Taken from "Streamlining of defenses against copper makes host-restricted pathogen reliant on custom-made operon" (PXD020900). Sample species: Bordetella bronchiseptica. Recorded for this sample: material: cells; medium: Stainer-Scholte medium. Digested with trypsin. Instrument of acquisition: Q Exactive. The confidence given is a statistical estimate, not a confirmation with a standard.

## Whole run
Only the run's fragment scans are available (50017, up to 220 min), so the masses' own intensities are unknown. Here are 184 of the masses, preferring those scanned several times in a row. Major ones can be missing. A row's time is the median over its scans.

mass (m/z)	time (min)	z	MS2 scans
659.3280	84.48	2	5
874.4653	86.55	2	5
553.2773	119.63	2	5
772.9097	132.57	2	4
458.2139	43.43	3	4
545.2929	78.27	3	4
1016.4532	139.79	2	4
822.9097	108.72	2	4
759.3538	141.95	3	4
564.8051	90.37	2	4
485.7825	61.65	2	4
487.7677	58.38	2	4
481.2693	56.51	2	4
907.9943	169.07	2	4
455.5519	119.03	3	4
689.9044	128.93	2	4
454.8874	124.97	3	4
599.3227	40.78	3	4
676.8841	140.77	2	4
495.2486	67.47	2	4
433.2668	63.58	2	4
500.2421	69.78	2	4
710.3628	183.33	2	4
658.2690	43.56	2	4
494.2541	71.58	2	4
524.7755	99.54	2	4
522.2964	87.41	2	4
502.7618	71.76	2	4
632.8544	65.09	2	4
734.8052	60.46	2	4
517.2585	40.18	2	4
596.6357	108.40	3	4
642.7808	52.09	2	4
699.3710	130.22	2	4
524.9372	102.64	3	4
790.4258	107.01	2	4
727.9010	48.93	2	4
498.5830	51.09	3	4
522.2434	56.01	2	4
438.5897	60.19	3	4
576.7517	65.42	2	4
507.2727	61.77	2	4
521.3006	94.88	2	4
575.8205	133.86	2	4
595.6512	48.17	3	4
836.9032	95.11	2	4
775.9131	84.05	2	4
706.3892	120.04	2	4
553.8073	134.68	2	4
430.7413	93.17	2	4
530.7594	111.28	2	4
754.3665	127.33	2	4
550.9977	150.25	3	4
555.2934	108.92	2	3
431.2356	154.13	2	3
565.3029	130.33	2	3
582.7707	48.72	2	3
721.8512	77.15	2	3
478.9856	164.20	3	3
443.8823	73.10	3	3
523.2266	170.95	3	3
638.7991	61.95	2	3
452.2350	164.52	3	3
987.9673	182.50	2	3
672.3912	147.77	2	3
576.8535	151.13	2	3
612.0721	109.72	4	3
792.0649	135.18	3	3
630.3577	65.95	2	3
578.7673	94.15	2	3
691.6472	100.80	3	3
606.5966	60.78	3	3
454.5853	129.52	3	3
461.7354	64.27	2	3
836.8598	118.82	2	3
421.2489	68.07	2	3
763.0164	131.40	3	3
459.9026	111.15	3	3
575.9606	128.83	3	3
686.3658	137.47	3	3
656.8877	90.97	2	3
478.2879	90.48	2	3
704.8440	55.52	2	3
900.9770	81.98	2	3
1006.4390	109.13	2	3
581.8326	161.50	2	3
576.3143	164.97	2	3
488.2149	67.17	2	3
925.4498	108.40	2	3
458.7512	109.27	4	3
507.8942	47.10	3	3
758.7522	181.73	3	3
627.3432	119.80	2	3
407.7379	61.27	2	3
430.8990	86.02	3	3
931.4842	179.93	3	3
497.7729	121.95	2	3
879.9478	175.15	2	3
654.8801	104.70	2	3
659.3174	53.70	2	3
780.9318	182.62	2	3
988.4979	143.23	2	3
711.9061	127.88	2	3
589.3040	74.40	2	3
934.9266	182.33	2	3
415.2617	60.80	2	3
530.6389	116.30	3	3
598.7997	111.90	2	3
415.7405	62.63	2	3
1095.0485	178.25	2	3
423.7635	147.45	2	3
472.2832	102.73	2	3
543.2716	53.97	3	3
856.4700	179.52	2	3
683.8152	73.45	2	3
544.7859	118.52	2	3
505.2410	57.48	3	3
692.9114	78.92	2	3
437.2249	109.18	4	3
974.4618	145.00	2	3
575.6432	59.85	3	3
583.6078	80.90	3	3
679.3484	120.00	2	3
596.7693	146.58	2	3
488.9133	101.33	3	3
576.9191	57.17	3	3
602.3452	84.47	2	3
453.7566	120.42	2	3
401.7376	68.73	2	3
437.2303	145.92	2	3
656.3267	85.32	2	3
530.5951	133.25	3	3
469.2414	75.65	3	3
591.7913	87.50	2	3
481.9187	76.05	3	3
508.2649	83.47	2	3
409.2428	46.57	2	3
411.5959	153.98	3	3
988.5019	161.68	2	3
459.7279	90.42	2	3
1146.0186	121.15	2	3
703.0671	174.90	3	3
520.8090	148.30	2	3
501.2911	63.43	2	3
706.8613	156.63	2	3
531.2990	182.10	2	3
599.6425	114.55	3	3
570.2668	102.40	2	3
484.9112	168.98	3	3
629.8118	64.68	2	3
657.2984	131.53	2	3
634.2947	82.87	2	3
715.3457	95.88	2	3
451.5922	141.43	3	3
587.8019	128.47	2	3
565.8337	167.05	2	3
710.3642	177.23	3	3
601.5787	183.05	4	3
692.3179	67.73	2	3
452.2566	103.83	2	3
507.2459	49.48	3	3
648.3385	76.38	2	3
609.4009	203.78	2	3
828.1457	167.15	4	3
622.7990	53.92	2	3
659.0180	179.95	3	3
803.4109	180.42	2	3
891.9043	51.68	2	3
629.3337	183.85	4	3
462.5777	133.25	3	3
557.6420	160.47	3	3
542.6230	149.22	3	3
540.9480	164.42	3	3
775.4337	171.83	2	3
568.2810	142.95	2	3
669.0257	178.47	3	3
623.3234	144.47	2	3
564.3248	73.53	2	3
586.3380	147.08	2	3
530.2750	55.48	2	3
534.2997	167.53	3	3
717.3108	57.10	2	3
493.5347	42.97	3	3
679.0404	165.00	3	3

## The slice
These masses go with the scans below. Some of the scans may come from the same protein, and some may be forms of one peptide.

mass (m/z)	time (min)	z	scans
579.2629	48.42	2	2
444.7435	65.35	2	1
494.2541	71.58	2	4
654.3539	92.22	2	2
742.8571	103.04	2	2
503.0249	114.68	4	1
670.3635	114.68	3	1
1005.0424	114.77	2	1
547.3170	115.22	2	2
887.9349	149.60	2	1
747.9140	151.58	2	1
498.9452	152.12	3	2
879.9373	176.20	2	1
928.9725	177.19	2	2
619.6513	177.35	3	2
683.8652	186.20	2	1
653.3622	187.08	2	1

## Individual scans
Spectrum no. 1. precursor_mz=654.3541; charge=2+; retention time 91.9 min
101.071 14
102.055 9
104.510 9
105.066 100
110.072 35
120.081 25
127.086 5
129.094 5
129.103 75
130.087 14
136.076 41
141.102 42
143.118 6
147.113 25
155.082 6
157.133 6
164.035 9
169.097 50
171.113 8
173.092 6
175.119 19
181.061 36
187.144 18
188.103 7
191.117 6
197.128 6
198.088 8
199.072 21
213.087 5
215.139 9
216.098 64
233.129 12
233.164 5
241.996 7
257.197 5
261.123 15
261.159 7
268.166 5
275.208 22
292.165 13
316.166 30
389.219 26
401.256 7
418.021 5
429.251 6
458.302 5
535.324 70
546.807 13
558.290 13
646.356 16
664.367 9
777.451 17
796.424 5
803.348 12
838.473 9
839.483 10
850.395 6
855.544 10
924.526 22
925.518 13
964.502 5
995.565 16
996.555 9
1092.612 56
Best match: SQPAFLEPYKK
P(correct): 0.99
Alternative assignments: none close
Source protein: Receptor family ligand-binding protein (L490_1548, A0ABR4R950)
Peak labels:
| m/z | ion |
|---|---|
| 147.113 | y1+ |
| 275.208 | y2+ |
| 535.324 | y4+ |
| 664.367 | y5+ |
| 777.451 | y6+ |
| 924.526 | y7+ |
| 995.565 | y8+ |
| 1092.612 | y9+ |
| 546.807 | y9++ |
| 216.098 | b2+ |
| 129.103 | y1-H2O+ |
| 130.087 | y1-NH3+ |
| 257.197 | y2-H2O+ |
| 646.356 | y5-H2O+ |
| 198.088 | b2-H2O+ |
| 199.072 | b2-NH3+ |
| 188.103 | a2+ |
| 316.166 | internal-PAF |
| 389.219 | internal-PYK |
| 429.251 | internal-PAFL |
| 558.290 | internal-PAFLE |
| 101.071 | imm(Q) |
| 102.055 | imm(E) |
| 120.081 | imm(F) |
| 136.076 | imm(Y) |

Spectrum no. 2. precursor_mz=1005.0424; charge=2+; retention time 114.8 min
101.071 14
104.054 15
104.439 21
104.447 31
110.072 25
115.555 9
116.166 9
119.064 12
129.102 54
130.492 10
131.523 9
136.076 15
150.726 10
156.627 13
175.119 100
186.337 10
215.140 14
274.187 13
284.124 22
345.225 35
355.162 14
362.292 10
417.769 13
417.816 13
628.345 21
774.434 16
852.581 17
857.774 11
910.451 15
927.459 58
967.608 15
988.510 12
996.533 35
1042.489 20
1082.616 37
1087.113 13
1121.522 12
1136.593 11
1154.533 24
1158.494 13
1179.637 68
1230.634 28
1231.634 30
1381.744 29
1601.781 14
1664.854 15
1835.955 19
Best match: KLELVIRDDNANPGEAVR
P(correct): 0.90
Alternative assignments: none close
Source protein: Receptor family ligand-binding protein (L490_1548, A0ABR4R950)
Peak labels:
| m/z | ion |
|---|---|
| 175.119 | y1+ |
| 274.187 | y2+ |
| 345.225 | y3+ |
| 628.345 | y6+ |
| 927.459 | y9+ |
| 1042.489 | y10+ |
| 852.581 | b7+ |
| 967.608 | b8+ |
| 1082.616 | b9+ |
| 1381.744 | b12+ |
| 1664.854 | b15+ |
| 910.451 | y9-NH3+ |
| 1179.637 | b10-NH3+ |
| 996.533 | precursor-NH3++ |
| 284.124 | internal-PGE |
| 355.162 | internal-PGEA |

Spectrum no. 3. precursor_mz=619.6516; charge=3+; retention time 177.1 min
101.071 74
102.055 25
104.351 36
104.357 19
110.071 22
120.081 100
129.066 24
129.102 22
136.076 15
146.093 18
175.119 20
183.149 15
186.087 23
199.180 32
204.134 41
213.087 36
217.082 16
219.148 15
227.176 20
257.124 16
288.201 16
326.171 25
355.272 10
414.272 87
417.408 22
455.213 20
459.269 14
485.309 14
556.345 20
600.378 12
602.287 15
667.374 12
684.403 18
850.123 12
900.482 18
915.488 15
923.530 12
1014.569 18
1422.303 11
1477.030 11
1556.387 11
Best match: AGQPDIEFVSEQAAPLGK
P(correct): 0.90
Alternative assignments: none close
Source protein: Receptor family ligand-binding protein (L490_1548, A0ABR4R950)
Peak labels:
| m/z | ion |
|---|---|
| 204.134 | y2+ |
| 414.272 | y4+ |
| 485.309 | y5+ |
| 556.345 | y6+ |
| 684.403 | y7+ |
| 900.482 | y9+ |
| 129.066 | b2+ |
| 257.124 | b3+ |
| 129.102 | y1-H2O+ |
| 667.374 | y7-NH3+ |
| 101.071 | a2+ |
| 186.087 | internal-GQ |
| 213.087 | internal-PD |
| 217.082 | internal-SE |
| 326.171 | internal-PDI |
| 455.213 | internal-PDIE |
| 102.055 | imm(E) |
| 120.081 | imm(F) |

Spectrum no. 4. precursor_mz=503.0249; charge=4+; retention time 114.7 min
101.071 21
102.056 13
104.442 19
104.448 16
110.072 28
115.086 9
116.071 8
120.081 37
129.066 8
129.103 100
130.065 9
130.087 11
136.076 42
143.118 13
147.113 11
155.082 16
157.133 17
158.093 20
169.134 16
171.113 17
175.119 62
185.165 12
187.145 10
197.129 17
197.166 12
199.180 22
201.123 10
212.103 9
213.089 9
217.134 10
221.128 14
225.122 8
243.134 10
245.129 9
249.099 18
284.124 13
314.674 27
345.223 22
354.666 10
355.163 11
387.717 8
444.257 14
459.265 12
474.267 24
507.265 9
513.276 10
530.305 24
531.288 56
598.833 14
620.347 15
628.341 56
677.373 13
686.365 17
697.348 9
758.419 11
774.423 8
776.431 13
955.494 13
The same neutral mass as scan 2, at another charge and at about the same time. The peaks in common include that scan's y1+, y3+ and y6+.
Best match: KLELVIRDDNANPGEAVR
P(correct): 0.90
Alternative assignments: none close
Source protein: Receptor family ligand-binding protein (L490_1548, A0ABR4R950)
Peak labels:
| m/z | ion |
|---|---|
| 175.119 | y1+ |
| 345.223 | y3+ |
| 474.267 | y4+ |
| 531.288 | y5+ |
| 628.341 | y6+ |
| 314.674 | y6++ |
| 598.833 | b10++ |
| 158.093 | y1-NH3+ |
| 513.276 | y5-H2O+ |
| 284.124 | internal-PGE |
| 355.163 | internal-PGEA |
| 102.056 | imm(E) |

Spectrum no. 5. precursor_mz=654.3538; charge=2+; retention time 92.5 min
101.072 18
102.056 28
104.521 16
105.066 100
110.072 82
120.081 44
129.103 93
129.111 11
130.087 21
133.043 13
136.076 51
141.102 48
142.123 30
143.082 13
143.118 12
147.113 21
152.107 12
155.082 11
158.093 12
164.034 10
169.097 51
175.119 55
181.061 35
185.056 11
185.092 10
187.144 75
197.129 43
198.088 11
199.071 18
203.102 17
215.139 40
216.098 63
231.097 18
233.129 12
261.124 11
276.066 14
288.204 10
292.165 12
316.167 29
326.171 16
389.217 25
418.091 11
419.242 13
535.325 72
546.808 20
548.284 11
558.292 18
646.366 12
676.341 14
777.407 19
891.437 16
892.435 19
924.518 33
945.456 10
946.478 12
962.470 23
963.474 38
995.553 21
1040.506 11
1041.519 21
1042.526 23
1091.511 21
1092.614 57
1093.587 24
The same precursor as scan 1. Shared peaks include that scan's b2+, y1+, y4+, y7+, y8+, y9+ and y9++.
Best match: SQPAFLEPYKK
P(correct): 0.99
Alternative assignments: none close
Source protein: Receptor family ligand-binding protein (L490_1548, A0ABR4R950)
Peak labels:
| m/z | ion |
|---|---|
| 147.113 | y1+ |
| 535.325 | y4+ |
| 924.518 | y7+ |
| 995.553 | y8+ |
| 1092.614 | y9+ |
| 546.808 | y9++ |
| 216.098 | b2+ |
| 129.103 | y1-H2O+ |
| 130.087 | y1-NH3+ |
| 198.088 | b2-H2O+ |
| 199.071 | b2-NH3+ |
| 316.167 | internal-PAF |
| 389.217 | internal-PYK |
| 558.292 | internal-PAFLE |
| 101.072 | imm(Q) |
| 102.056 | imm(E) |
| 120.081 | imm(F) |
| 136.076 | imm(Y) |
Probably mixed in: LTEANTQEMLR, charge 2, m/z 653.33; its peaks: y1+ 175.119, b2+ 215.139, y2+ 288.204, y3+ 419.242, y4+ 548.284, y5+ 676.341, y7+ 891.437, y8+ 962.470, y9+ 1091.511

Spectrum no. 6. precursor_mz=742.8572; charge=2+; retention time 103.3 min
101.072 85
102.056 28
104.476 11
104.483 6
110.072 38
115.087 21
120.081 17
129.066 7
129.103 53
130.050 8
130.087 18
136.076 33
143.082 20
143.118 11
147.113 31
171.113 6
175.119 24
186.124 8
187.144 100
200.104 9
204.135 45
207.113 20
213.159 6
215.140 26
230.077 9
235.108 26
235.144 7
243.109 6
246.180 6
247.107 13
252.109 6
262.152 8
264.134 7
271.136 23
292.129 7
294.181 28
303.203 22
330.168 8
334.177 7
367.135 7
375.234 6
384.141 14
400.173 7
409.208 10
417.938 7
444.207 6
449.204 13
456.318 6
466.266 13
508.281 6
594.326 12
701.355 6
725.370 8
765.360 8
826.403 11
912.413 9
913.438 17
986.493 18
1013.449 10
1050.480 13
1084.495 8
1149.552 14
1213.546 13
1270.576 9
Best match: TLDNQSTMGAYVGK
P(correct): 0.99
Alternative assignments: none close
Source protein: Receptor family ligand-binding protein (L490_1548, A0ABR4R950)
Peak labels:
| m/z | ion |
|---|---|
| 147.113 | y1+ |
| 204.135 | y2+ |
| 303.203 | y3+ |
| 466.266 | y4+ |
| 594.326 | y6+ |
| 725.370 | y7+ |
| 913.438 | y9+ |
| 1270.576 | y12+ |
| 215.140 | b2+ |
| 330.168 | b3+ |
| 444.207 | b4+ |
| 129.103 | y1-H2O+ |
| 130.087 | y1-NH3+ |
| 186.124 | y2-H2O+ |
| 187.144 | a2+ |
| 292.129 | internal-GAY |
| 334.177 | internal-AYV |
| 101.072 | imm(Q) |
| 136.076 | imm(Y) |

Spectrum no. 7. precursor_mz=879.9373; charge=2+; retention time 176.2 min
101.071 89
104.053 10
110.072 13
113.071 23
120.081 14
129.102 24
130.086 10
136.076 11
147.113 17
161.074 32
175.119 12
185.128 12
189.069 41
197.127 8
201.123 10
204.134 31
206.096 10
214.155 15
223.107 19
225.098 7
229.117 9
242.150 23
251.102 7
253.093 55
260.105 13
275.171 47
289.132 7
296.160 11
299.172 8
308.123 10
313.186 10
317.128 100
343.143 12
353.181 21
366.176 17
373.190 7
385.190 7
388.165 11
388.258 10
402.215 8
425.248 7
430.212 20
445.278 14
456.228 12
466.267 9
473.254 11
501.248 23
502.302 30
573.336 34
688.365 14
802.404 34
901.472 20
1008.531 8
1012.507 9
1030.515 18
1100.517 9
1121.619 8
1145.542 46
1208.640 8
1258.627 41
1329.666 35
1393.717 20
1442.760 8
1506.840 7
Best match: GMQLALDEVNDAGGIAGK
P(correct): 0.99
Alternative assignments: none close
Source protein: Receptor family ligand-binding protein (L490_1548, A0ABR4R950)
Peak labels:
| m/z | ion |
|---|---|
| 147.113 | y1+ |
| 204.134 | y2+ |
| 275.171 | y3+ |
| 388.258 | y4+ |
| 445.278 | y5+ |
| 502.302 | y6+ |
| 573.336 | y7+ |
| 688.365 | y8+ |
| 802.404 | y9+ |
| 901.472 | y10+ |
| 1030.515 | y11+ |
| 1145.542 | y12+ |
| 1258.627 | y13+ |
| 1329.666 | y14+ |
| 1442.760 | y15+ |
| 189.069 | b2+ |
| 317.128 | b3+ |
| 430.212 | b4+ |
| 501.248 | b5+ |
| 129.102 | y1-H2O+ |
| 130.086 | y1-NH3+ |
| 1012.507 | y11-H2O+ |
| 161.074 | a2+ |
| 289.132 | a3+ |
| 402.215 | a4+ |
| 473.254 | a5+ |
| 185.128 | internal-LA |
| 201.123 | internal-LD-CO |
| 214.155 | internal-QL-CO |
| 229.117 | internal-LD |
| 242.150 | internal-QL |
| 260.105 | internal-MQ |
| 299.172 | internal-AGGI |
| 313.186 | internal-QLA |
| 373.190 | internal-MQL |
| 101.071 | imm(Q) |
| 104.053 | imm(M) |
Probably mixed in: DHLGQTVTLYGWVNR, charge 2, m/z 879.95; its peaks: y1+ 175.119, b2+ 253.093, b3+ 366.176, y8+ 1008.531, y10+ 1208.640, y12+ 1393.717

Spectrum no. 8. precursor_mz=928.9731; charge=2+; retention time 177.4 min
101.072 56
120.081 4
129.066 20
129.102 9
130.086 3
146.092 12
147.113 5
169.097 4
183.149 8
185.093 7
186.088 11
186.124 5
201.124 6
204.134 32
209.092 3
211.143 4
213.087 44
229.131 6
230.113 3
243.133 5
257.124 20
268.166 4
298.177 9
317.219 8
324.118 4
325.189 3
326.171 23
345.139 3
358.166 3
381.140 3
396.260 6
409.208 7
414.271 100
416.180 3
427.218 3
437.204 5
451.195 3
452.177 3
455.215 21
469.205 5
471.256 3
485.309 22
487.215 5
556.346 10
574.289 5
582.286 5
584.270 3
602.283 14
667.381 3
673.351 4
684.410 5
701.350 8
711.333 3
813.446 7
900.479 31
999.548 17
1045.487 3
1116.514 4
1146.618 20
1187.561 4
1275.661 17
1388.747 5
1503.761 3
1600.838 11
Same neutral mass as scan 3, at another charge and at about the same time. Shared peaks include scan 3's b2+, b3+, y2+, y4+, y5+, y6+, y7+ and y9+.
Best match: AGQPDIEFVSEQAAPLGK
P(correct): 0.99
Alternative assignments: none close
Source protein: Receptor family ligand-binding protein (L490_1548, A0ABR4R950)
Peak labels:
| m/z | ion |
|---|---|
| 147.113 | y1+ |
| 204.134 | y2+ |
| 317.219 | y3+ |
| 414.271 | y4+ |
| 485.309 | y5+ |
| 556.346 | y6+ |
| 684.410 | y7+ |
| 813.446 | y8+ |
| 900.479 | y9+ |
| 999.548 | y10+ |
| 1146.618 | y11+ |
| 1275.661 | y12+ |
| 1388.747 | y13+ |
| 1503.761 | y14+ |
| 1600.838 | y15+ |
| 129.066 | b2+ |
| 257.124 | b3+ |
| 469.205 | b5+ |
| 582.286 | b6+ |
| 711.333 | b7+ |
| 129.102 | y1-H2O+ |
| 130.086 | y1-NH3+ |
| 186.124 | y2-H2O+ |
| 396.260 | y4-H2O+ |
| 667.381 | y7-NH3+ |
| 451.195 | b5-H2O+ |
| 452.177 | b5-NH3+ |
| 101.072 | a2+ |
| 229.131 | a3+ |
| 169.097 | internal-AP |
| 183.149 | internal-PL-CO |
| 185.093 | internal-PD-CO |
| 186.088 | internal-GQ |
| 211.143 | internal-PL |
| 213.087 | internal-PD |
| 243.133 | internal-IE |
| 268.166 | internal-PLG |
| 326.171 | internal-PDI |
| 345.139 | internal-SEQ |
| 416.180 | internal-SEQA |
| 455.215 | internal-PDIE |
| 602.283 | internal-PDIEF |
| 701.350 | internal-PDIEFV |
| 120.081 | imm(F) |

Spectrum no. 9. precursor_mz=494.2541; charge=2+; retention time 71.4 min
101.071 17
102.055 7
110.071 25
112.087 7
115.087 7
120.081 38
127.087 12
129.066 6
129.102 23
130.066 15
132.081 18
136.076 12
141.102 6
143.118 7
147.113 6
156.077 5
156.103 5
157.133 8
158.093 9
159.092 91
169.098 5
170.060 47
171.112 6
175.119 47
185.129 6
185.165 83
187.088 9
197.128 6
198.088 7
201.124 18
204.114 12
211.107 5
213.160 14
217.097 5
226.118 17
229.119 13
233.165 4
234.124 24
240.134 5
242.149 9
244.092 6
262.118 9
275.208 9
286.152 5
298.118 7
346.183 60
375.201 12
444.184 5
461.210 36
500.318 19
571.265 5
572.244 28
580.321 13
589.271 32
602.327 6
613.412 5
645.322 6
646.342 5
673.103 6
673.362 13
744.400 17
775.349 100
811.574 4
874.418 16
Best match: IVWQDGNR
P(correct): 0.99
Alternative assignments: none close
Source protein: Receptor family ligand-binding protein (L490_1548, A0ABR4R950)
Peak labels:
| m/z | ion |
|---|---|
| 175.119 | y1+ |
| 346.183 | y3+ |
| 461.210 | y4+ |
| 589.271 | y5+ |
| 775.349 | y6+ |
| 874.418 | y7+ |
| 213.160 | b2+ |
| 158.093 | y1-NH3+ |
| 444.184 | y4-NH3+ |
| 571.265 | y5-H2O+ |
| 572.244 | y5-NH3+ |
| 185.165 | a2+ |
| 244.092 | internal-QD |
| 101.071 | imm(Q) |
| 112.087 | imm(R-NH3) |
| 159.092 | imm(W) |

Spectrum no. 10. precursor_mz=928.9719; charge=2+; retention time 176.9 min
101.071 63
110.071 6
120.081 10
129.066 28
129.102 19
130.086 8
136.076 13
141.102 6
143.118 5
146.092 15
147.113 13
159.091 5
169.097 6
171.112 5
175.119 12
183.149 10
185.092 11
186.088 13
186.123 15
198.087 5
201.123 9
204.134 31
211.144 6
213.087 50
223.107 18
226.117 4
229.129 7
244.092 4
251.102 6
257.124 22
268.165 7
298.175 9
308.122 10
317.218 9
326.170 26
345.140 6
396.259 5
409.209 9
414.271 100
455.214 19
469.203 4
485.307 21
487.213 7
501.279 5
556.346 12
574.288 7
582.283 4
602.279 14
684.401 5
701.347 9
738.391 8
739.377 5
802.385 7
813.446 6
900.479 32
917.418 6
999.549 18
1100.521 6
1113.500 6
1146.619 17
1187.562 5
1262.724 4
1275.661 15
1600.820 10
Same precursor as scan 8. Shared peaks include scan 8's y6+, y7+, y8+, y9+, y10+, y11+, y12+ and y15+.
Best match: AGQPDIEFVSEQAAPLGK
P(correct): 0.99
Alternative assignments: none close
Source protein: Receptor family ligand-binding protein (L490_1548, A0ABR4R950)
Peak labels:
| m/z | ion |
|---|---|
| 147.113 | y1+ |
| 204.134 | y2+ |
| 317.218 | y3+ |
| 414.271 | y4+ |
| 485.307 | y5+ |
| 556.346 | y6+ |
| 684.401 | y7+ |
| 813.446 | y8+ |
| 900.479 | y9+ |
| 999.549 | y10+ |
| 1146.619 | y11+ |
| 1275.661 | y12+ |
| 1600.820 | y15+ |
| 129.066 | b2+ |
| 257.124 | b3+ |
| 469.203 | b5+ |
| 582.283 | b6+ |
| 129.102 | y1-H2O+ |
| 130.086 | y1-NH3+ |
| 186.123 | y2-H2O+ |
| 396.259 | y4-H2O+ |
| 101.071 | a2+ |
| 229.129 | a3+ |
| 141.102 | internal-AP-CO |
| 143.118 | internal-LG-CO |
| 169.097 | internal-AP |
| 171.112 | internal-LG |
| 183.149 | internal-PL-CO |
| 185.092 | internal-PD-CO |
| 186.088 | internal-GQ |
| 211.144 | internal-PL |
| 213.087 | internal-PD |
| 226.117 | internal-QP |
| 268.165 | internal-PLG |
| 326.170 | internal-PDI |
| 345.140 | internal-SEQ |
| 455.214 | internal-PDIE |
| 602.279 | internal-PDIEF |
| 701.347 | internal-PDIEFV |
| 120.081 | imm(F) |

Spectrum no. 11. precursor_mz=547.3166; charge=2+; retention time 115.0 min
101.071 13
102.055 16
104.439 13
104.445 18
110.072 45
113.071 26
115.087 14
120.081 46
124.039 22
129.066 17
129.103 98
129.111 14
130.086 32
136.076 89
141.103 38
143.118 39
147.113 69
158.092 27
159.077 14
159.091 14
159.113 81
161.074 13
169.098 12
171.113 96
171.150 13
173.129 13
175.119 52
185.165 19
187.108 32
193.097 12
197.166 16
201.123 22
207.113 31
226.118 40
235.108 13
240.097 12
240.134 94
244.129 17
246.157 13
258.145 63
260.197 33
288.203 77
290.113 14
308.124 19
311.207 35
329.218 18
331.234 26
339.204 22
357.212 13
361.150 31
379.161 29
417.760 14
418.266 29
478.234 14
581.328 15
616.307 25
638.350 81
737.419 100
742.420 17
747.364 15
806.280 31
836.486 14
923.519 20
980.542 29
Best match: LGSVVGYSAIK
P(correct): 0.99
Alternative assignments: none close
Source protein: Receptor family ligand-binding protein (L490_1548, A0ABR4R950)
Peak labels:
| m/z | ion |
|---|---|
| 147.113 | y1+ |
| 260.197 | y2+ |
| 331.234 | y3+ |
| 418.266 | y4+ |
| 581.328 | y5+ |
| 638.350 | y6+ |
| 737.419 | y7+ |
| 836.486 | y8+ |
| 923.519 | y9+ |
| 980.542 | y10+ |
| 171.113 | b2+ |
| 258.145 | b3+ |
| 357.212 | b4+ |
| 129.103 | y1-H2O+ |
| 130.086 | y1-NH3+ |
| 240.134 | b3-H2O+ |
| 339.204 | b4-H2O+ |
| 143.118 | a2+ |
| 329.218 | a4+ |
| 159.077 | internal-SA |
| 159.113 | internal-SV-CO |
| 169.098 | internal-SV-H2O |
| 187.108 | internal-SV |
| 226.118 | internal-GSV-H2O |
| 244.129 | internal-GSV |
| 290.113 | internal-GYS-H2O |
| 308.124 | internal-GYS |
| 379.161 | internal-GYSA |
| 136.076 | imm(Y) |

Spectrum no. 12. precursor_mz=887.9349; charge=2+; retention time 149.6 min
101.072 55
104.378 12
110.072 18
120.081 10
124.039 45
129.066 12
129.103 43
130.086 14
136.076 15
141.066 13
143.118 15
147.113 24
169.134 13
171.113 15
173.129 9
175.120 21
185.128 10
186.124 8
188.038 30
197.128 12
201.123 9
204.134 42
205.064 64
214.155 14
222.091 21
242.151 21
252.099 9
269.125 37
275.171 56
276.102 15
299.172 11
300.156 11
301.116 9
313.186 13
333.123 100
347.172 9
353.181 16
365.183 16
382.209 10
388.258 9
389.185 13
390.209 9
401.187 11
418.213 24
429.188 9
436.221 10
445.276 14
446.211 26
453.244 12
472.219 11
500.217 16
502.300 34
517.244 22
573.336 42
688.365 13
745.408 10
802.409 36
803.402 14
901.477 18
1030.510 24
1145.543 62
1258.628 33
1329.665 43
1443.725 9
Against scan 7, the neutral mass is about 16.00 Da heavier. Shared peaks include scan 7's y7+, y8+, y9+, y10+, y11+, y12+, y13+ and y14+. Shifted by that mass: that scan's b2+ to 205.064, b3+ to 333.123, b4+ to 446.211, b5+ to 517.244.
Best match: GM[+15.9949]QLALDEVNDAGGIAGK
P(correct): 0.99
Alternative assignments: none close
Source protein: Receptor family ligand-binding protein (L490_1548, A0ABR4R950)
Peak labels:
| m/z | ion |
|---|---|
| 147.113 | y1+ |
| 204.134 | y2+ |
| 275.171 | y3+ |
| 388.258 | y4+ |
| 445.276 | y5+ |
| 502.300 | y6+ |
| 573.336 | y7+ |
| 688.365 | y8+ |
| 802.409 | y9+ |
| 901.477 | y10+ |
| 1030.510 | y11+ |
| 1145.543 | y12+ |
| 1258.628 | y13+ |
| 1329.665 | y14+ |
| 205.064 | b2+ |
| 333.123 | b3+ |
| 446.211 | b4+ |
| 517.244 | b5+ |
| 129.103 | y1-H2O+ |
| 130.086 | y1-NH3+ |
| 186.124 | y2-H2O+ |
| 141.066 | b2-CH4SO+ |
| 269.125 | b3-CH4SO+ |
| 382.209 | b4-CH4SO+ |
| 453.244 | b5-CH4SO+ |
| 500.217 | b5-NH3+ |
| 418.213 | a4+ |
| 129.066 | internal-AG |
| 143.118 | internal-GI-CO |
| 171.113 | internal-GI |
| 185.128 | internal-LA |
| 214.155 | internal-QL-CO |
| 242.151 | internal-QL |
| 276.102 | internal-M[+15.9949]Q |
| 299.172 | internal-AGGI |
| 300.156 | internal-ALD |
| 301.116 | internal-NDA |
| 313.186 | internal-QLA |
| 389.185 | internal-M[+15.9949]QL |
| 101.072 | imm(Q) |

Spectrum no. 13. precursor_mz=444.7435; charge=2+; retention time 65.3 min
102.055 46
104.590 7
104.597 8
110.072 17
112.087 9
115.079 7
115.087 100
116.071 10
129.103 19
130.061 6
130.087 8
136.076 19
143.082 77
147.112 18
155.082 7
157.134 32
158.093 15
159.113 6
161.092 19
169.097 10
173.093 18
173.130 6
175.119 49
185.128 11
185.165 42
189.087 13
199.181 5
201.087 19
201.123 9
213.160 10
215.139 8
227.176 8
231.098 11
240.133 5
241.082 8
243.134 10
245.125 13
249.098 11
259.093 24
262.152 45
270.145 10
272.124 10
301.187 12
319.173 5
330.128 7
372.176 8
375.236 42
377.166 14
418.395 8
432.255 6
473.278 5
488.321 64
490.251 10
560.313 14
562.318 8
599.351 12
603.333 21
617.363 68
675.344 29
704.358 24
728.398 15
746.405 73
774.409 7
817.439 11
Best match: AAEELISR
P(correct): 0.99
Alternative assignments: none close
Source protein: Receptor family ligand-binding protein (L490_1548, A0ABR4R950)
Peak labels:
| m/z | ion |
|---|---|
| 175.119 | y1+ |
| 262.152 | y2+ |
| 375.236 | y3+ |
| 488.321 | y4+ |
| 617.363 | y5+ |
| 746.405 | y6+ |
| 817.439 | y7+ |
| 143.082 | b2+ |
| 272.124 | b3+ |
| 158.093 | y1-NH3+ |
| 245.125 | y2-NH3+ |
| 599.351 | y5-H2O+ |
| 728.398 | y6-H2O+ |
| 115.087 | a2+ |
| 173.093 | internal-AE-CO |
| 173.130 | internal-IS-CO |
| 199.181 | internal-LI-CO |
| 201.087 | internal-AE |
| 201.123 | internal-IS |
| 215.139 | internal-EL-CO |
| 227.176 | internal-LI |
| 231.098 | internal-EE-CO |
| 241.082 | internal-EE-H2O |
| 243.134 | internal-EL |
| 259.093 | internal-EE |
| 330.128 | internal-AEE |
| 372.176 | internal-EEL |
| 102.055 | imm(E) |
| 112.087 | imm(R-NH3) |
Probably mixed in: LVDQLSGR, charge 2, m/z 444.25; its peaks: b2+ 213.160, y3+ 319.173, y4+ 432.255, y5+ 560.313, y6+ 675.344, y7+ 774.409

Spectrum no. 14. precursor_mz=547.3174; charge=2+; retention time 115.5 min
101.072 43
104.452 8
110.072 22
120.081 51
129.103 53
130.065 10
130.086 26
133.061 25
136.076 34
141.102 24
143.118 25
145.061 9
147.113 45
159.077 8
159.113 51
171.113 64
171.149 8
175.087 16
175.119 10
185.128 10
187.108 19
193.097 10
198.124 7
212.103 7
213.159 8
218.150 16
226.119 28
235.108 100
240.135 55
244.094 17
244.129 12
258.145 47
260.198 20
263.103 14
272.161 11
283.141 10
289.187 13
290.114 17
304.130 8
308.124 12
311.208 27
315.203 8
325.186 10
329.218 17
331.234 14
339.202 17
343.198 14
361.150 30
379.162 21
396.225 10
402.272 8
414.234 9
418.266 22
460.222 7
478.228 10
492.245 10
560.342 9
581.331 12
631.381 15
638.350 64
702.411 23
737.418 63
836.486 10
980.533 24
Same precursor as scan 11. The peaks in common include that scan's y2+, y3+, y4+, y5+, y6+, y7+, y8+ and y10+.
Best match: LGSVVGYSAIK
P(correct): 0.99
Alternative assignments: none close
Source protein: Receptor family ligand-binding protein (L490_1548, A0ABR4R950)
Peak labels:
| m/z | ion |
|---|---|
| 147.113 | y1+ |
| 260.198 | y2+ |
| 331.234 | y3+ |
| 418.266 | y4+ |
| 581.331 | y5+ |
| 638.350 | y6+ |
| 737.418 | y7+ |
| 836.486 | y8+ |
| 980.533 | y10+ |
| 171.113 | b2+ |
| 258.145 | b3+ |
| 129.103 | y1-H2O+ |
| 130.086 | y1-NH3+ |
| 240.135 | b3-H2O+ |
| 339.202 | b4-H2O+ |
| 143.118 | a2+ |
| 226.119 | internal-GSV-H2O |
| 244.129 | internal-GSV |
| 272.161 | internal-SAI |
| 290.114 | internal-GYS-H2O |
| 308.124 | internal-GYS |
| 343.198 | internal-GSVV |
| 379.162 | internal-GYSA |
| 136.076 | imm(Y) |
Probably mixed in: DFQAASALAAK, charge 2, m/z 546.79; its peaks: y2+ 218.150, b2+ 263.103, y3+ 289.187, y4+ 402.272, y6+ 560.342, y7+ 631.381, y8+ 702.411

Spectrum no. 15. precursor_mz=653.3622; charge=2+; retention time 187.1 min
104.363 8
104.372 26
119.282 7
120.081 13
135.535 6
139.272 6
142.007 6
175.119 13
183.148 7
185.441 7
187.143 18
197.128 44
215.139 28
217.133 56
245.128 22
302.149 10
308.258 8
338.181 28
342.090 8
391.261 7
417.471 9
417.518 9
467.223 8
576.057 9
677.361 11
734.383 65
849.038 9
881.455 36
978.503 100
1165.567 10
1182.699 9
Best match: LTIPFGPIEYR
P(correct): 0.99
Alternative assignments: none close
Source protein: Receptor family ligand-binding protein (L490_1548, A0ABR4R950)
Peak labels:
| m/z | ion |
|---|---|
| 175.119 | y1+ |
| 338.181 | y2+ |
| 467.223 | y3+ |
| 677.361 | y5+ |
| 734.383 | y6+ |
| 881.455 | y7+ |
| 978.503 | y8+ |
| 215.139 | b2+ |
| 197.128 | b2-H2O+ |
| 187.143 | a2+ |
| 217.133 | internal-PF-CO |
| 245.128 | internal-PF |
| 302.149 | internal-PFG |
| 120.081 | imm(F) |

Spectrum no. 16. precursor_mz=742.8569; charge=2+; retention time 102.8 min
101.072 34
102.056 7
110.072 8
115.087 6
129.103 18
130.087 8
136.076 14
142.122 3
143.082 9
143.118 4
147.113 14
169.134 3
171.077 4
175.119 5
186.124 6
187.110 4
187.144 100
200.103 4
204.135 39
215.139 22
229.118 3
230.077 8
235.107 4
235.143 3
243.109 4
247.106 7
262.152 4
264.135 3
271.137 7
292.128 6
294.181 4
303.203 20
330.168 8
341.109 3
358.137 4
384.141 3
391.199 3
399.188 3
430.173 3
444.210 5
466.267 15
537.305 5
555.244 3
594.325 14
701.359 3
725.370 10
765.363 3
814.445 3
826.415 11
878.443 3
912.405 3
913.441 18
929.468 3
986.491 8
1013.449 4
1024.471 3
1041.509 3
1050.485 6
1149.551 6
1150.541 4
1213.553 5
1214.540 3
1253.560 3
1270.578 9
Same precursor as scan 6. The peaks in common include that scan's y1+, y2+, y3+, y4+, y6+, y7+, y9+ and y12+.
Best match: TLDNQSTMGAYVGK
P(correct): 0.99
Alternative assignments: none close
Source protein: Receptor family ligand-binding protein (L490_1548, A0ABR4R950)
Peak labels:
| m/z | ion |
|---|---|
| 147.113 | y1+ |
| 204.135 | y2+ |
| 303.203 | y3+ |
| 466.267 | y4+ |
| 537.305 | y5+ |
| 594.325 | y6+ |
| 725.370 | y7+ |
| 826.415 | y8+ |
| 913.441 | y9+ |
| 1041.509 | y10+ |
| 1270.578 | y12+ |
| 215.139 | b2+ |
| 330.168 | b3+ |
| 444.210 | b4+ |
| 129.103 | y1-H2O+ |
| 130.087 | y1-NH3+ |
| 186.124 | y2-H2O+ |
| 187.110 | y2-NH3+ |
| 1024.471 | y10-NH3+ |
| 1253.560 | y12-NH3+ |
| 555.244 | b5-NH3+ |
| 187.144 | a2+ |
| 229.118 | internal-LD |
| 230.077 | internal-DN |
| 235.107 | internal-AY |
| 243.109 | internal-NQ |
| 292.128 | internal-GAY |
| 358.137 | internal-DNQ |
| 391.199 | internal-GAYV |
| 101.072 | imm(Q) |
| 136.076 | imm(Y) |

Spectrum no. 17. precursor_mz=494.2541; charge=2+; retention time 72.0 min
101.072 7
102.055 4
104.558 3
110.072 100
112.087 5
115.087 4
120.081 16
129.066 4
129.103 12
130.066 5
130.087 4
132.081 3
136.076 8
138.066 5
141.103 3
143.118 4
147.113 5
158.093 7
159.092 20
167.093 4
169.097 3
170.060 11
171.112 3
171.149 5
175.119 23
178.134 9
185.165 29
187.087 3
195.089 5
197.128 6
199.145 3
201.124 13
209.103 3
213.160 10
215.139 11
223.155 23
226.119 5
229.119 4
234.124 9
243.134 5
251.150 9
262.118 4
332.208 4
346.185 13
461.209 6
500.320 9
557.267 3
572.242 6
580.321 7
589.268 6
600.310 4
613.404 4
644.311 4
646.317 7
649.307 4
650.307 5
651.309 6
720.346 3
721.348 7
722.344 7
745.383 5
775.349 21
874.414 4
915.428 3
Same precursor as scan 9. Recurring here: that scan's b2+, y1+, y3+, y4+, y5+, y6+ and y7+.
Best match: IVWQDGNR
P(correct): 0.99
Alternative assignments: none close
Source protein: Receptor family ligand-binding protein (L490_1548, A0ABR4R950)
Peak labels:
| m/z | ion |
|---|---|
| 175.119 | y1+ |
| 346.185 | y3+ |
| 461.209 | y4+ |
| 589.268 | y5+ |
| 775.349 | y6+ |
| 874.414 | y7+ |
| 213.160 | b2+ |
| 158.093 | y1-NH3+ |
| 572.242 | y5-NH3+ |
| 185.165 | a2+ |
| 101.072 | imm(Q) |
| 112.087 | imm(R-NH3) |
| 159.092 | imm(W) |

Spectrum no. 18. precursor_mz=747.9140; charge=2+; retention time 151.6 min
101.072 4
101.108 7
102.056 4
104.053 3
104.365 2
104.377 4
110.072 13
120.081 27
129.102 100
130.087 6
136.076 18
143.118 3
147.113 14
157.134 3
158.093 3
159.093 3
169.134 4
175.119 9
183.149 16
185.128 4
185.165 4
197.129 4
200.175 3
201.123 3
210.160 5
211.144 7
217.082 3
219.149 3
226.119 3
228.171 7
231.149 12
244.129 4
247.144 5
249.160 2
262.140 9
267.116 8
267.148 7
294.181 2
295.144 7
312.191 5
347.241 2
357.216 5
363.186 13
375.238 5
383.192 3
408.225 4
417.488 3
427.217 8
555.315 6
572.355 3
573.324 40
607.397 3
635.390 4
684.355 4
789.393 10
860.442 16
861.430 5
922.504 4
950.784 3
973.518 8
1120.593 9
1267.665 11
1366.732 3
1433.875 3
Best match: KVFFLASEPLTDK
P(correct): 0.99
Alternative assignments: none close
Source protein: Receptor family ligand-binding protein (L490_1548, A0ABR4R950)
Peak labels:
| m/z | ion |
|---|---|
| 147.113 | y1+ |
| 262.140 | y2+ |
| 363.186 | y3+ |
| 573.324 | y5+ |
| 789.393 | y7+ |
| 860.442 | y8+ |
| 973.518 | y9+ |
| 1120.593 | y10+ |
| 1267.665 | y11+ |
| 1366.732 | y12+ |
| 228.171 | b2+ |
| 375.238 | b3+ |
| 635.390 | b5+ |
| 922.504 | b8+ |
| 129.102 | y1-H2O+ |
| 130.087 | y1-NH3+ |
| 244.129 | y2-H2O+ |
| 555.315 | y5-H2O+ |
| 684.355 | y6-H2O+ |
| 210.160 | b2-H2O+ |
| 211.144 | b2-NH3+ |
| 101.108 | a1+ |
| 200.175 | a2+ |
| 347.241 | a3+ |
| 607.397 | a5+ |
| 157.134 | internal-LA-CO |
| 185.128 | internal-LA |
| 217.082 | internal-SE |
| 219.149 | internal-VF-CO |
| 247.144 | internal-VF |
| 267.148 | internal-FF-CO |
| 294.181 | internal-PLT-H2O |
| 295.144 | internal-FF |
| 312.191 | internal-PLT |
| 427.217 | internal-SEPL |
| 102.056 | imm(E) |
| 120.081 | imm(F) |

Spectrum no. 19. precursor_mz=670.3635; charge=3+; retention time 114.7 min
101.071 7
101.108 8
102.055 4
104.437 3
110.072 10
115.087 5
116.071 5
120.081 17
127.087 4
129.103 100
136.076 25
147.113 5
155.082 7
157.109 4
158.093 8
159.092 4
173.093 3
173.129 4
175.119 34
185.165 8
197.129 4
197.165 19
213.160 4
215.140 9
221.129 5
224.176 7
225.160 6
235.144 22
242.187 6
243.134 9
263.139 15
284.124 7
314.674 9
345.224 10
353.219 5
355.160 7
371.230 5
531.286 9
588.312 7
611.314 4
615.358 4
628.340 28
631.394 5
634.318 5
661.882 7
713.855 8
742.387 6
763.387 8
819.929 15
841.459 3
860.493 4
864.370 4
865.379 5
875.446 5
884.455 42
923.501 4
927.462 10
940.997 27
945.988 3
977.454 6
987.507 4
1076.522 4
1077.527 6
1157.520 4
The same neutral mass as scan 2, at another charge and at about the same time. Shared peaks include that scan's y1+, y3+, y6+ and y9+.
Best match: KLELVIRDDNANPGEAVR
P(correct): 0.99
Alternative assignments: none close
Source protein: Receptor family ligand-binding protein (L490_1548, A0ABR4R950)
Peak labels:
| m/z | ion |
|---|---|
| 175.119 | y1+ |
| 345.224 | y3+ |
| 531.286 | y5+ |
| 628.340 | y6+ |
| 314.674 | y6++ |
| 742.387 | y7+ |
| 927.462 | y9+ |
| 1157.520 | y11+ |
| 713.855 | y13++ |
| 763.387 | y14++ |
| 819.929 | y15++ |
| 884.455 | y16++ |
| 940.997 | y17++ |
| 242.187 | b2+ |
| 371.230 | b3+ |
| 157.109 | y1-H2O+ |
| 158.093 | y1-NH3+ |
| 611.314 | y6-NH3+ |
| 875.446 | y16-H2O++ |
| 224.176 | b2-H2O+ |
| 225.160 | b2-NH3+ |
| 353.219 | b3-H2O+ |
| 101.108 | a1+ |
| 127.087 | internal-PG-CO |
| 155.082 | internal-PG |
| 185.165 | internal-LV-CO |
| 213.160 | internal-LV |
| 215.140 | internal-LE-CO |
| 243.134 | internal-LE |
| 284.124 | internal-PGE |
| 355.160 | internal-PGEA |
| 102.055 | imm(E) |
Probably mixed in: YVVLDDGTDVSR, charge 2, m/z 669.83; its peaks: b2+ 263.139, y6+ 634.318, y8+ 864.370, y9+ 977.454, y10+ 1076.522

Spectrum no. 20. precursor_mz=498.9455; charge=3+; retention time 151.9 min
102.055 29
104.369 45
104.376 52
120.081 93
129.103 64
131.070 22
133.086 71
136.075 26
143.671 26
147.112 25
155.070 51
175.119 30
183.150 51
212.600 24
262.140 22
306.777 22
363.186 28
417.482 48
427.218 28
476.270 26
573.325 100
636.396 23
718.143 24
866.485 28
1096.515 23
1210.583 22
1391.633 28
Same neutral mass as scan 18, at another charge and at about the same time. The peaks in common include that scan's y1+, y2+, y3+ and y5+.
Best match: KVFFLASEPLTDK
P(correct): 0.90
Alternative assignments: none close
Source protein: Receptor family ligand-binding protein (L490_1548, A0ABR4R950)
Peak labels:
| m/z | ion |
|---|---|
| 147.112 | y1+ |
| 262.140 | y2+ |
| 363.186 | y3+ |
| 476.270 | y4+ |
| 573.325 | y5+ |
| 129.103 | y1-H2O+ |
| 427.218 | internal-SEPL |
| 102.055 | imm(E) |
| 120.081 | imm(F) |

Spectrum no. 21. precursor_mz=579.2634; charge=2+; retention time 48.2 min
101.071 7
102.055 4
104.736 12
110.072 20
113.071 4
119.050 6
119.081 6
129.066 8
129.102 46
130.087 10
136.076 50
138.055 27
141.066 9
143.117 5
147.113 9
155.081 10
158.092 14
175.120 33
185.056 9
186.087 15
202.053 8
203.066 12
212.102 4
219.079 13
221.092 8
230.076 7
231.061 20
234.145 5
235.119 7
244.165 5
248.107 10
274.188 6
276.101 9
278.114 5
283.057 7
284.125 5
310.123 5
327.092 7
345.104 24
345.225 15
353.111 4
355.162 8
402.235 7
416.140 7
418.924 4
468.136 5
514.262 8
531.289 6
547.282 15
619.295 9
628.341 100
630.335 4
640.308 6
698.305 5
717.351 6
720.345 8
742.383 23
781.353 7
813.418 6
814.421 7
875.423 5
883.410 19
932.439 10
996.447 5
Compared with scan 19, this peptide measures about 851.56 Da lighter. Recurring here: scan 19's y1+, y3+, y5+, y6+ and y7+.
Best match: DDNANPGEAVR
P(correct): 0.99
Alternative assignments: none close
Source protein: Receptor family ligand-binding protein (L490_1548, A0ABR4R950)
Peak labels:
| m/z | ion |
|---|---|
| 175.120 | y1+ |
| 274.188 | y2+ |
| 345.225 | y3+ |
| 531.289 | y5+ |
| 628.341 | y6+ |
| 742.383 | y7+ |
| 813.418 | y8+ |
| 231.061 | b2+ |
| 345.104 | b3+ |
| 416.140 | b4+ |
| 158.092 | y1-NH3+ |
| 514.262 | y5-NH3+ |
| 327.092 | b3-H2O+ |
| 203.066 | a2+ |
| 284.125 | internal-PGE |
| 355.162 | internal-PGEA |
| 102.055 | imm(E) |
Probably mixed in: YGGTSM[+15.9949]GSVER, charge 2, m/z 580.26; its peaks: b2+ 221.092, b3+ 278.114, y5+ 547.282, y7+ 781.353, y10+ 996.447

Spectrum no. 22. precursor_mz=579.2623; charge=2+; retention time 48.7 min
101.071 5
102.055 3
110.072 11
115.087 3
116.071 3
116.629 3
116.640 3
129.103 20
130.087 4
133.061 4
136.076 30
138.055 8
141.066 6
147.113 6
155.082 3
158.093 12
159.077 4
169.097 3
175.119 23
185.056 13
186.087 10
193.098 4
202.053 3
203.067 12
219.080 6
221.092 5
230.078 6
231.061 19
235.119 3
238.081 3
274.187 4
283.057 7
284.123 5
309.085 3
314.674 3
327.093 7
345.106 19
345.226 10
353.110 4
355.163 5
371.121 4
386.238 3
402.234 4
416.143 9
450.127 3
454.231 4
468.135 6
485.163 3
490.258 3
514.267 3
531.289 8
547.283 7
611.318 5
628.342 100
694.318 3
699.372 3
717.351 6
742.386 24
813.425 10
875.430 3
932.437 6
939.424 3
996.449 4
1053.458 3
The same precursor as scan 21. Recurring here: scan 21's b4+, y1+, y2+, y3+, y5+, y6+, y7+ and y8+.
Best match: DDNANPGEAVR
P(correct): 0.99
Alternative assignments: none close
Source protein: Receptor family ligand-binding protein (L490_1548, A0ABR4R950)
Peak labels:
| m/z | ion |
|---|---|
| 175.119 | y1+ |
| 274.187 | y2+ |
| 345.226 | y3+ |
| 531.289 | y5+ |
| 628.342 | y6+ |
| 314.674 | y6++ |
| 742.386 | y7+ |
| 813.425 | y8+ |
| 231.061 | b2+ |
| 345.106 | b3+ |
| 416.143 | b4+ |
| 158.093 | y1-NH3+ |
| 514.267 | y5-NH3+ |
| 611.318 | y6-NH3+ |
| 327.093 | b3-H2O+ |
| 203.067 | a2+ |
| 155.082 | internal-PG |
| 186.087 | internal-NA |
| 230.078 | internal-DN |
| 284.123 | internal-PGE |
| 355.163 | internal-PGEA |
| 454.231 | internal-PGEAV |
| 102.055 | imm(E) |

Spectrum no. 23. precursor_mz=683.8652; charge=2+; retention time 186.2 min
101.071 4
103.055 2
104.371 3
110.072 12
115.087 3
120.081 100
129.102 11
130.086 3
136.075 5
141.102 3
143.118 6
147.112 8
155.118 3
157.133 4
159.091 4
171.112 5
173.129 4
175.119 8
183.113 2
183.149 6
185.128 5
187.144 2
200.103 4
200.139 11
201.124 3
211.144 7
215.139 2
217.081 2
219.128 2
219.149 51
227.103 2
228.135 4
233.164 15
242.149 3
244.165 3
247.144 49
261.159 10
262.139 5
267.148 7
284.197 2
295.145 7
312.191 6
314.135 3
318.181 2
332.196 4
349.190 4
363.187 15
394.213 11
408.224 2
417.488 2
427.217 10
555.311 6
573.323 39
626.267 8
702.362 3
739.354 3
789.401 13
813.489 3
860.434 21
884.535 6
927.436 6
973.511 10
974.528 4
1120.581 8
Compared with scan 18, this peptide measures about 128.10 Da lighter. The peaks in common include that scan's y1+, y2+, y3+, y5+, y7+, y8+, y9+ and y10+. Moved by the same mass: that scan's b3+ to 247.144 (b2+ here).
Best match: VFFLASEPLTDK
P(correct): 0.99
Alternative assignments: none close
Source protein: Receptor family ligand-binding protein (L490_1548, A0ABR4R950)
Peak labels:
| m/z | ion |
|---|---|
| 147.112 | y1+ |
| 262.139 | y2+ |
| 363.187 | y3+ |
| 573.323 | y5+ |
| 702.362 | y6+ |
| 789.401 | y7+ |
| 860.434 | y8+ |
| 973.511 | y9+ |
| 1120.581 | y10+ |
| 247.144 | b2+ |
| 394.213 | b3+ |
| 129.102 | y1-H2O+ |
| 130.086 | y1-NH3+ |
| 555.311 | y5-H2O+ |
| 219.149 | a2+ |
| 157.133 | internal-LA-CO |
| 183.149 | internal-PL-CO |
| 185.128 | internal-LA |
| 187.144 | internal-LT-CO |
| 211.144 | internal-PL |
| 215.139 | internal-LT |
| 217.081 | internal-SE |
| 227.103 | internal-EP |
| 233.164 | internal-FL-CO |
| 261.159 | internal-FL |
| 267.148 | internal-FF-CO |
| 295.145 | internal-FF |
| 312.191 | internal-PLT |
| 314.135 | internal-SEP |
| 332.196 | internal-FLA |
| 427.217 | internal-SEPL |
| 120.081 | imm(F) |

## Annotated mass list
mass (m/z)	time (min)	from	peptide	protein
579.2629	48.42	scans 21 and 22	DDNANPGEAVR	Receptor family ligand-binding protein (A0ABR4R950)
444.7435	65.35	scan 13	AAEELISR	Receptor family ligand-binding protein (A0ABR4R950)
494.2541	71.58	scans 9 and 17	IVWQDGNR	Receptor family ligand-binding protein (A0ABR4R950)
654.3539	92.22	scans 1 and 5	SQPAFLEPYKK	Receptor family ligand-binding protein (A0ABR4R950)
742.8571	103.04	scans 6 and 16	TLDNQSTMGAYVGK	Receptor family ligand-binding protein (A0ABR4R950)
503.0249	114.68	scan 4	KLELVIRDDNANPGEAVR	Receptor family ligand-binding protein (A0ABR4R950)
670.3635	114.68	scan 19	KLELVIRDDNANPGEAVR	Receptor family ligand-binding protein (A0ABR4R950)
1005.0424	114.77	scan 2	KLELVIRDDNANPGEAVR	Receptor family ligand-binding protein (A0ABR4R950)
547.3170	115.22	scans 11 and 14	LGSVVGYSAIK	Receptor family ligand-binding protein (A0ABR4R950)
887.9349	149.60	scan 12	GM[+15.9949]QLALDEVNDAGGIAGK	Receptor family ligand-binding protein (A0ABR4R950)
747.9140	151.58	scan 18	KVFFLASEPLTDK	Receptor family ligand-binding protein (A0ABR4R950)
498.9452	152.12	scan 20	KVFFLASEPLTDK	Receptor family ligand-binding protein (A0ABR4R950)
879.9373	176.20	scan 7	GMQLALDEVNDAGGIAGK	Receptor family ligand-binding protein (A0ABR4R950)
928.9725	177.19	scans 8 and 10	AGQPDIEFVSEQAAPLGK	Receptor family ligand-binding protein (A0ABR4R950)
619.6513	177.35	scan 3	AGQPDIEFVSEQAAPLGK	Receptor family ligand-binding protein (A0ABR4R950)
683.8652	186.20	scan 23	VFFLASEPLTDK	Receptor family ligand-binding protein (A0ABR4R950)
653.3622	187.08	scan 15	LTIPFGPIEYR	Receptor family ligand-binding protein (A0ABR4R950)

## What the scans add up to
- Scans 1, 2, 3, 4, 5, 6, 7, 8, 9, 10, 11, 12, 13, 14, 15, 16, 17, 18, 19, 20, 21, 22 and 23: 12 peptides of Receptor family ligand-binding protein (L490_1548, A0ABR4R950). These scans cover residues 39-93, 119-139, 190-207, 306-316 and 343-367 of its 402 residues.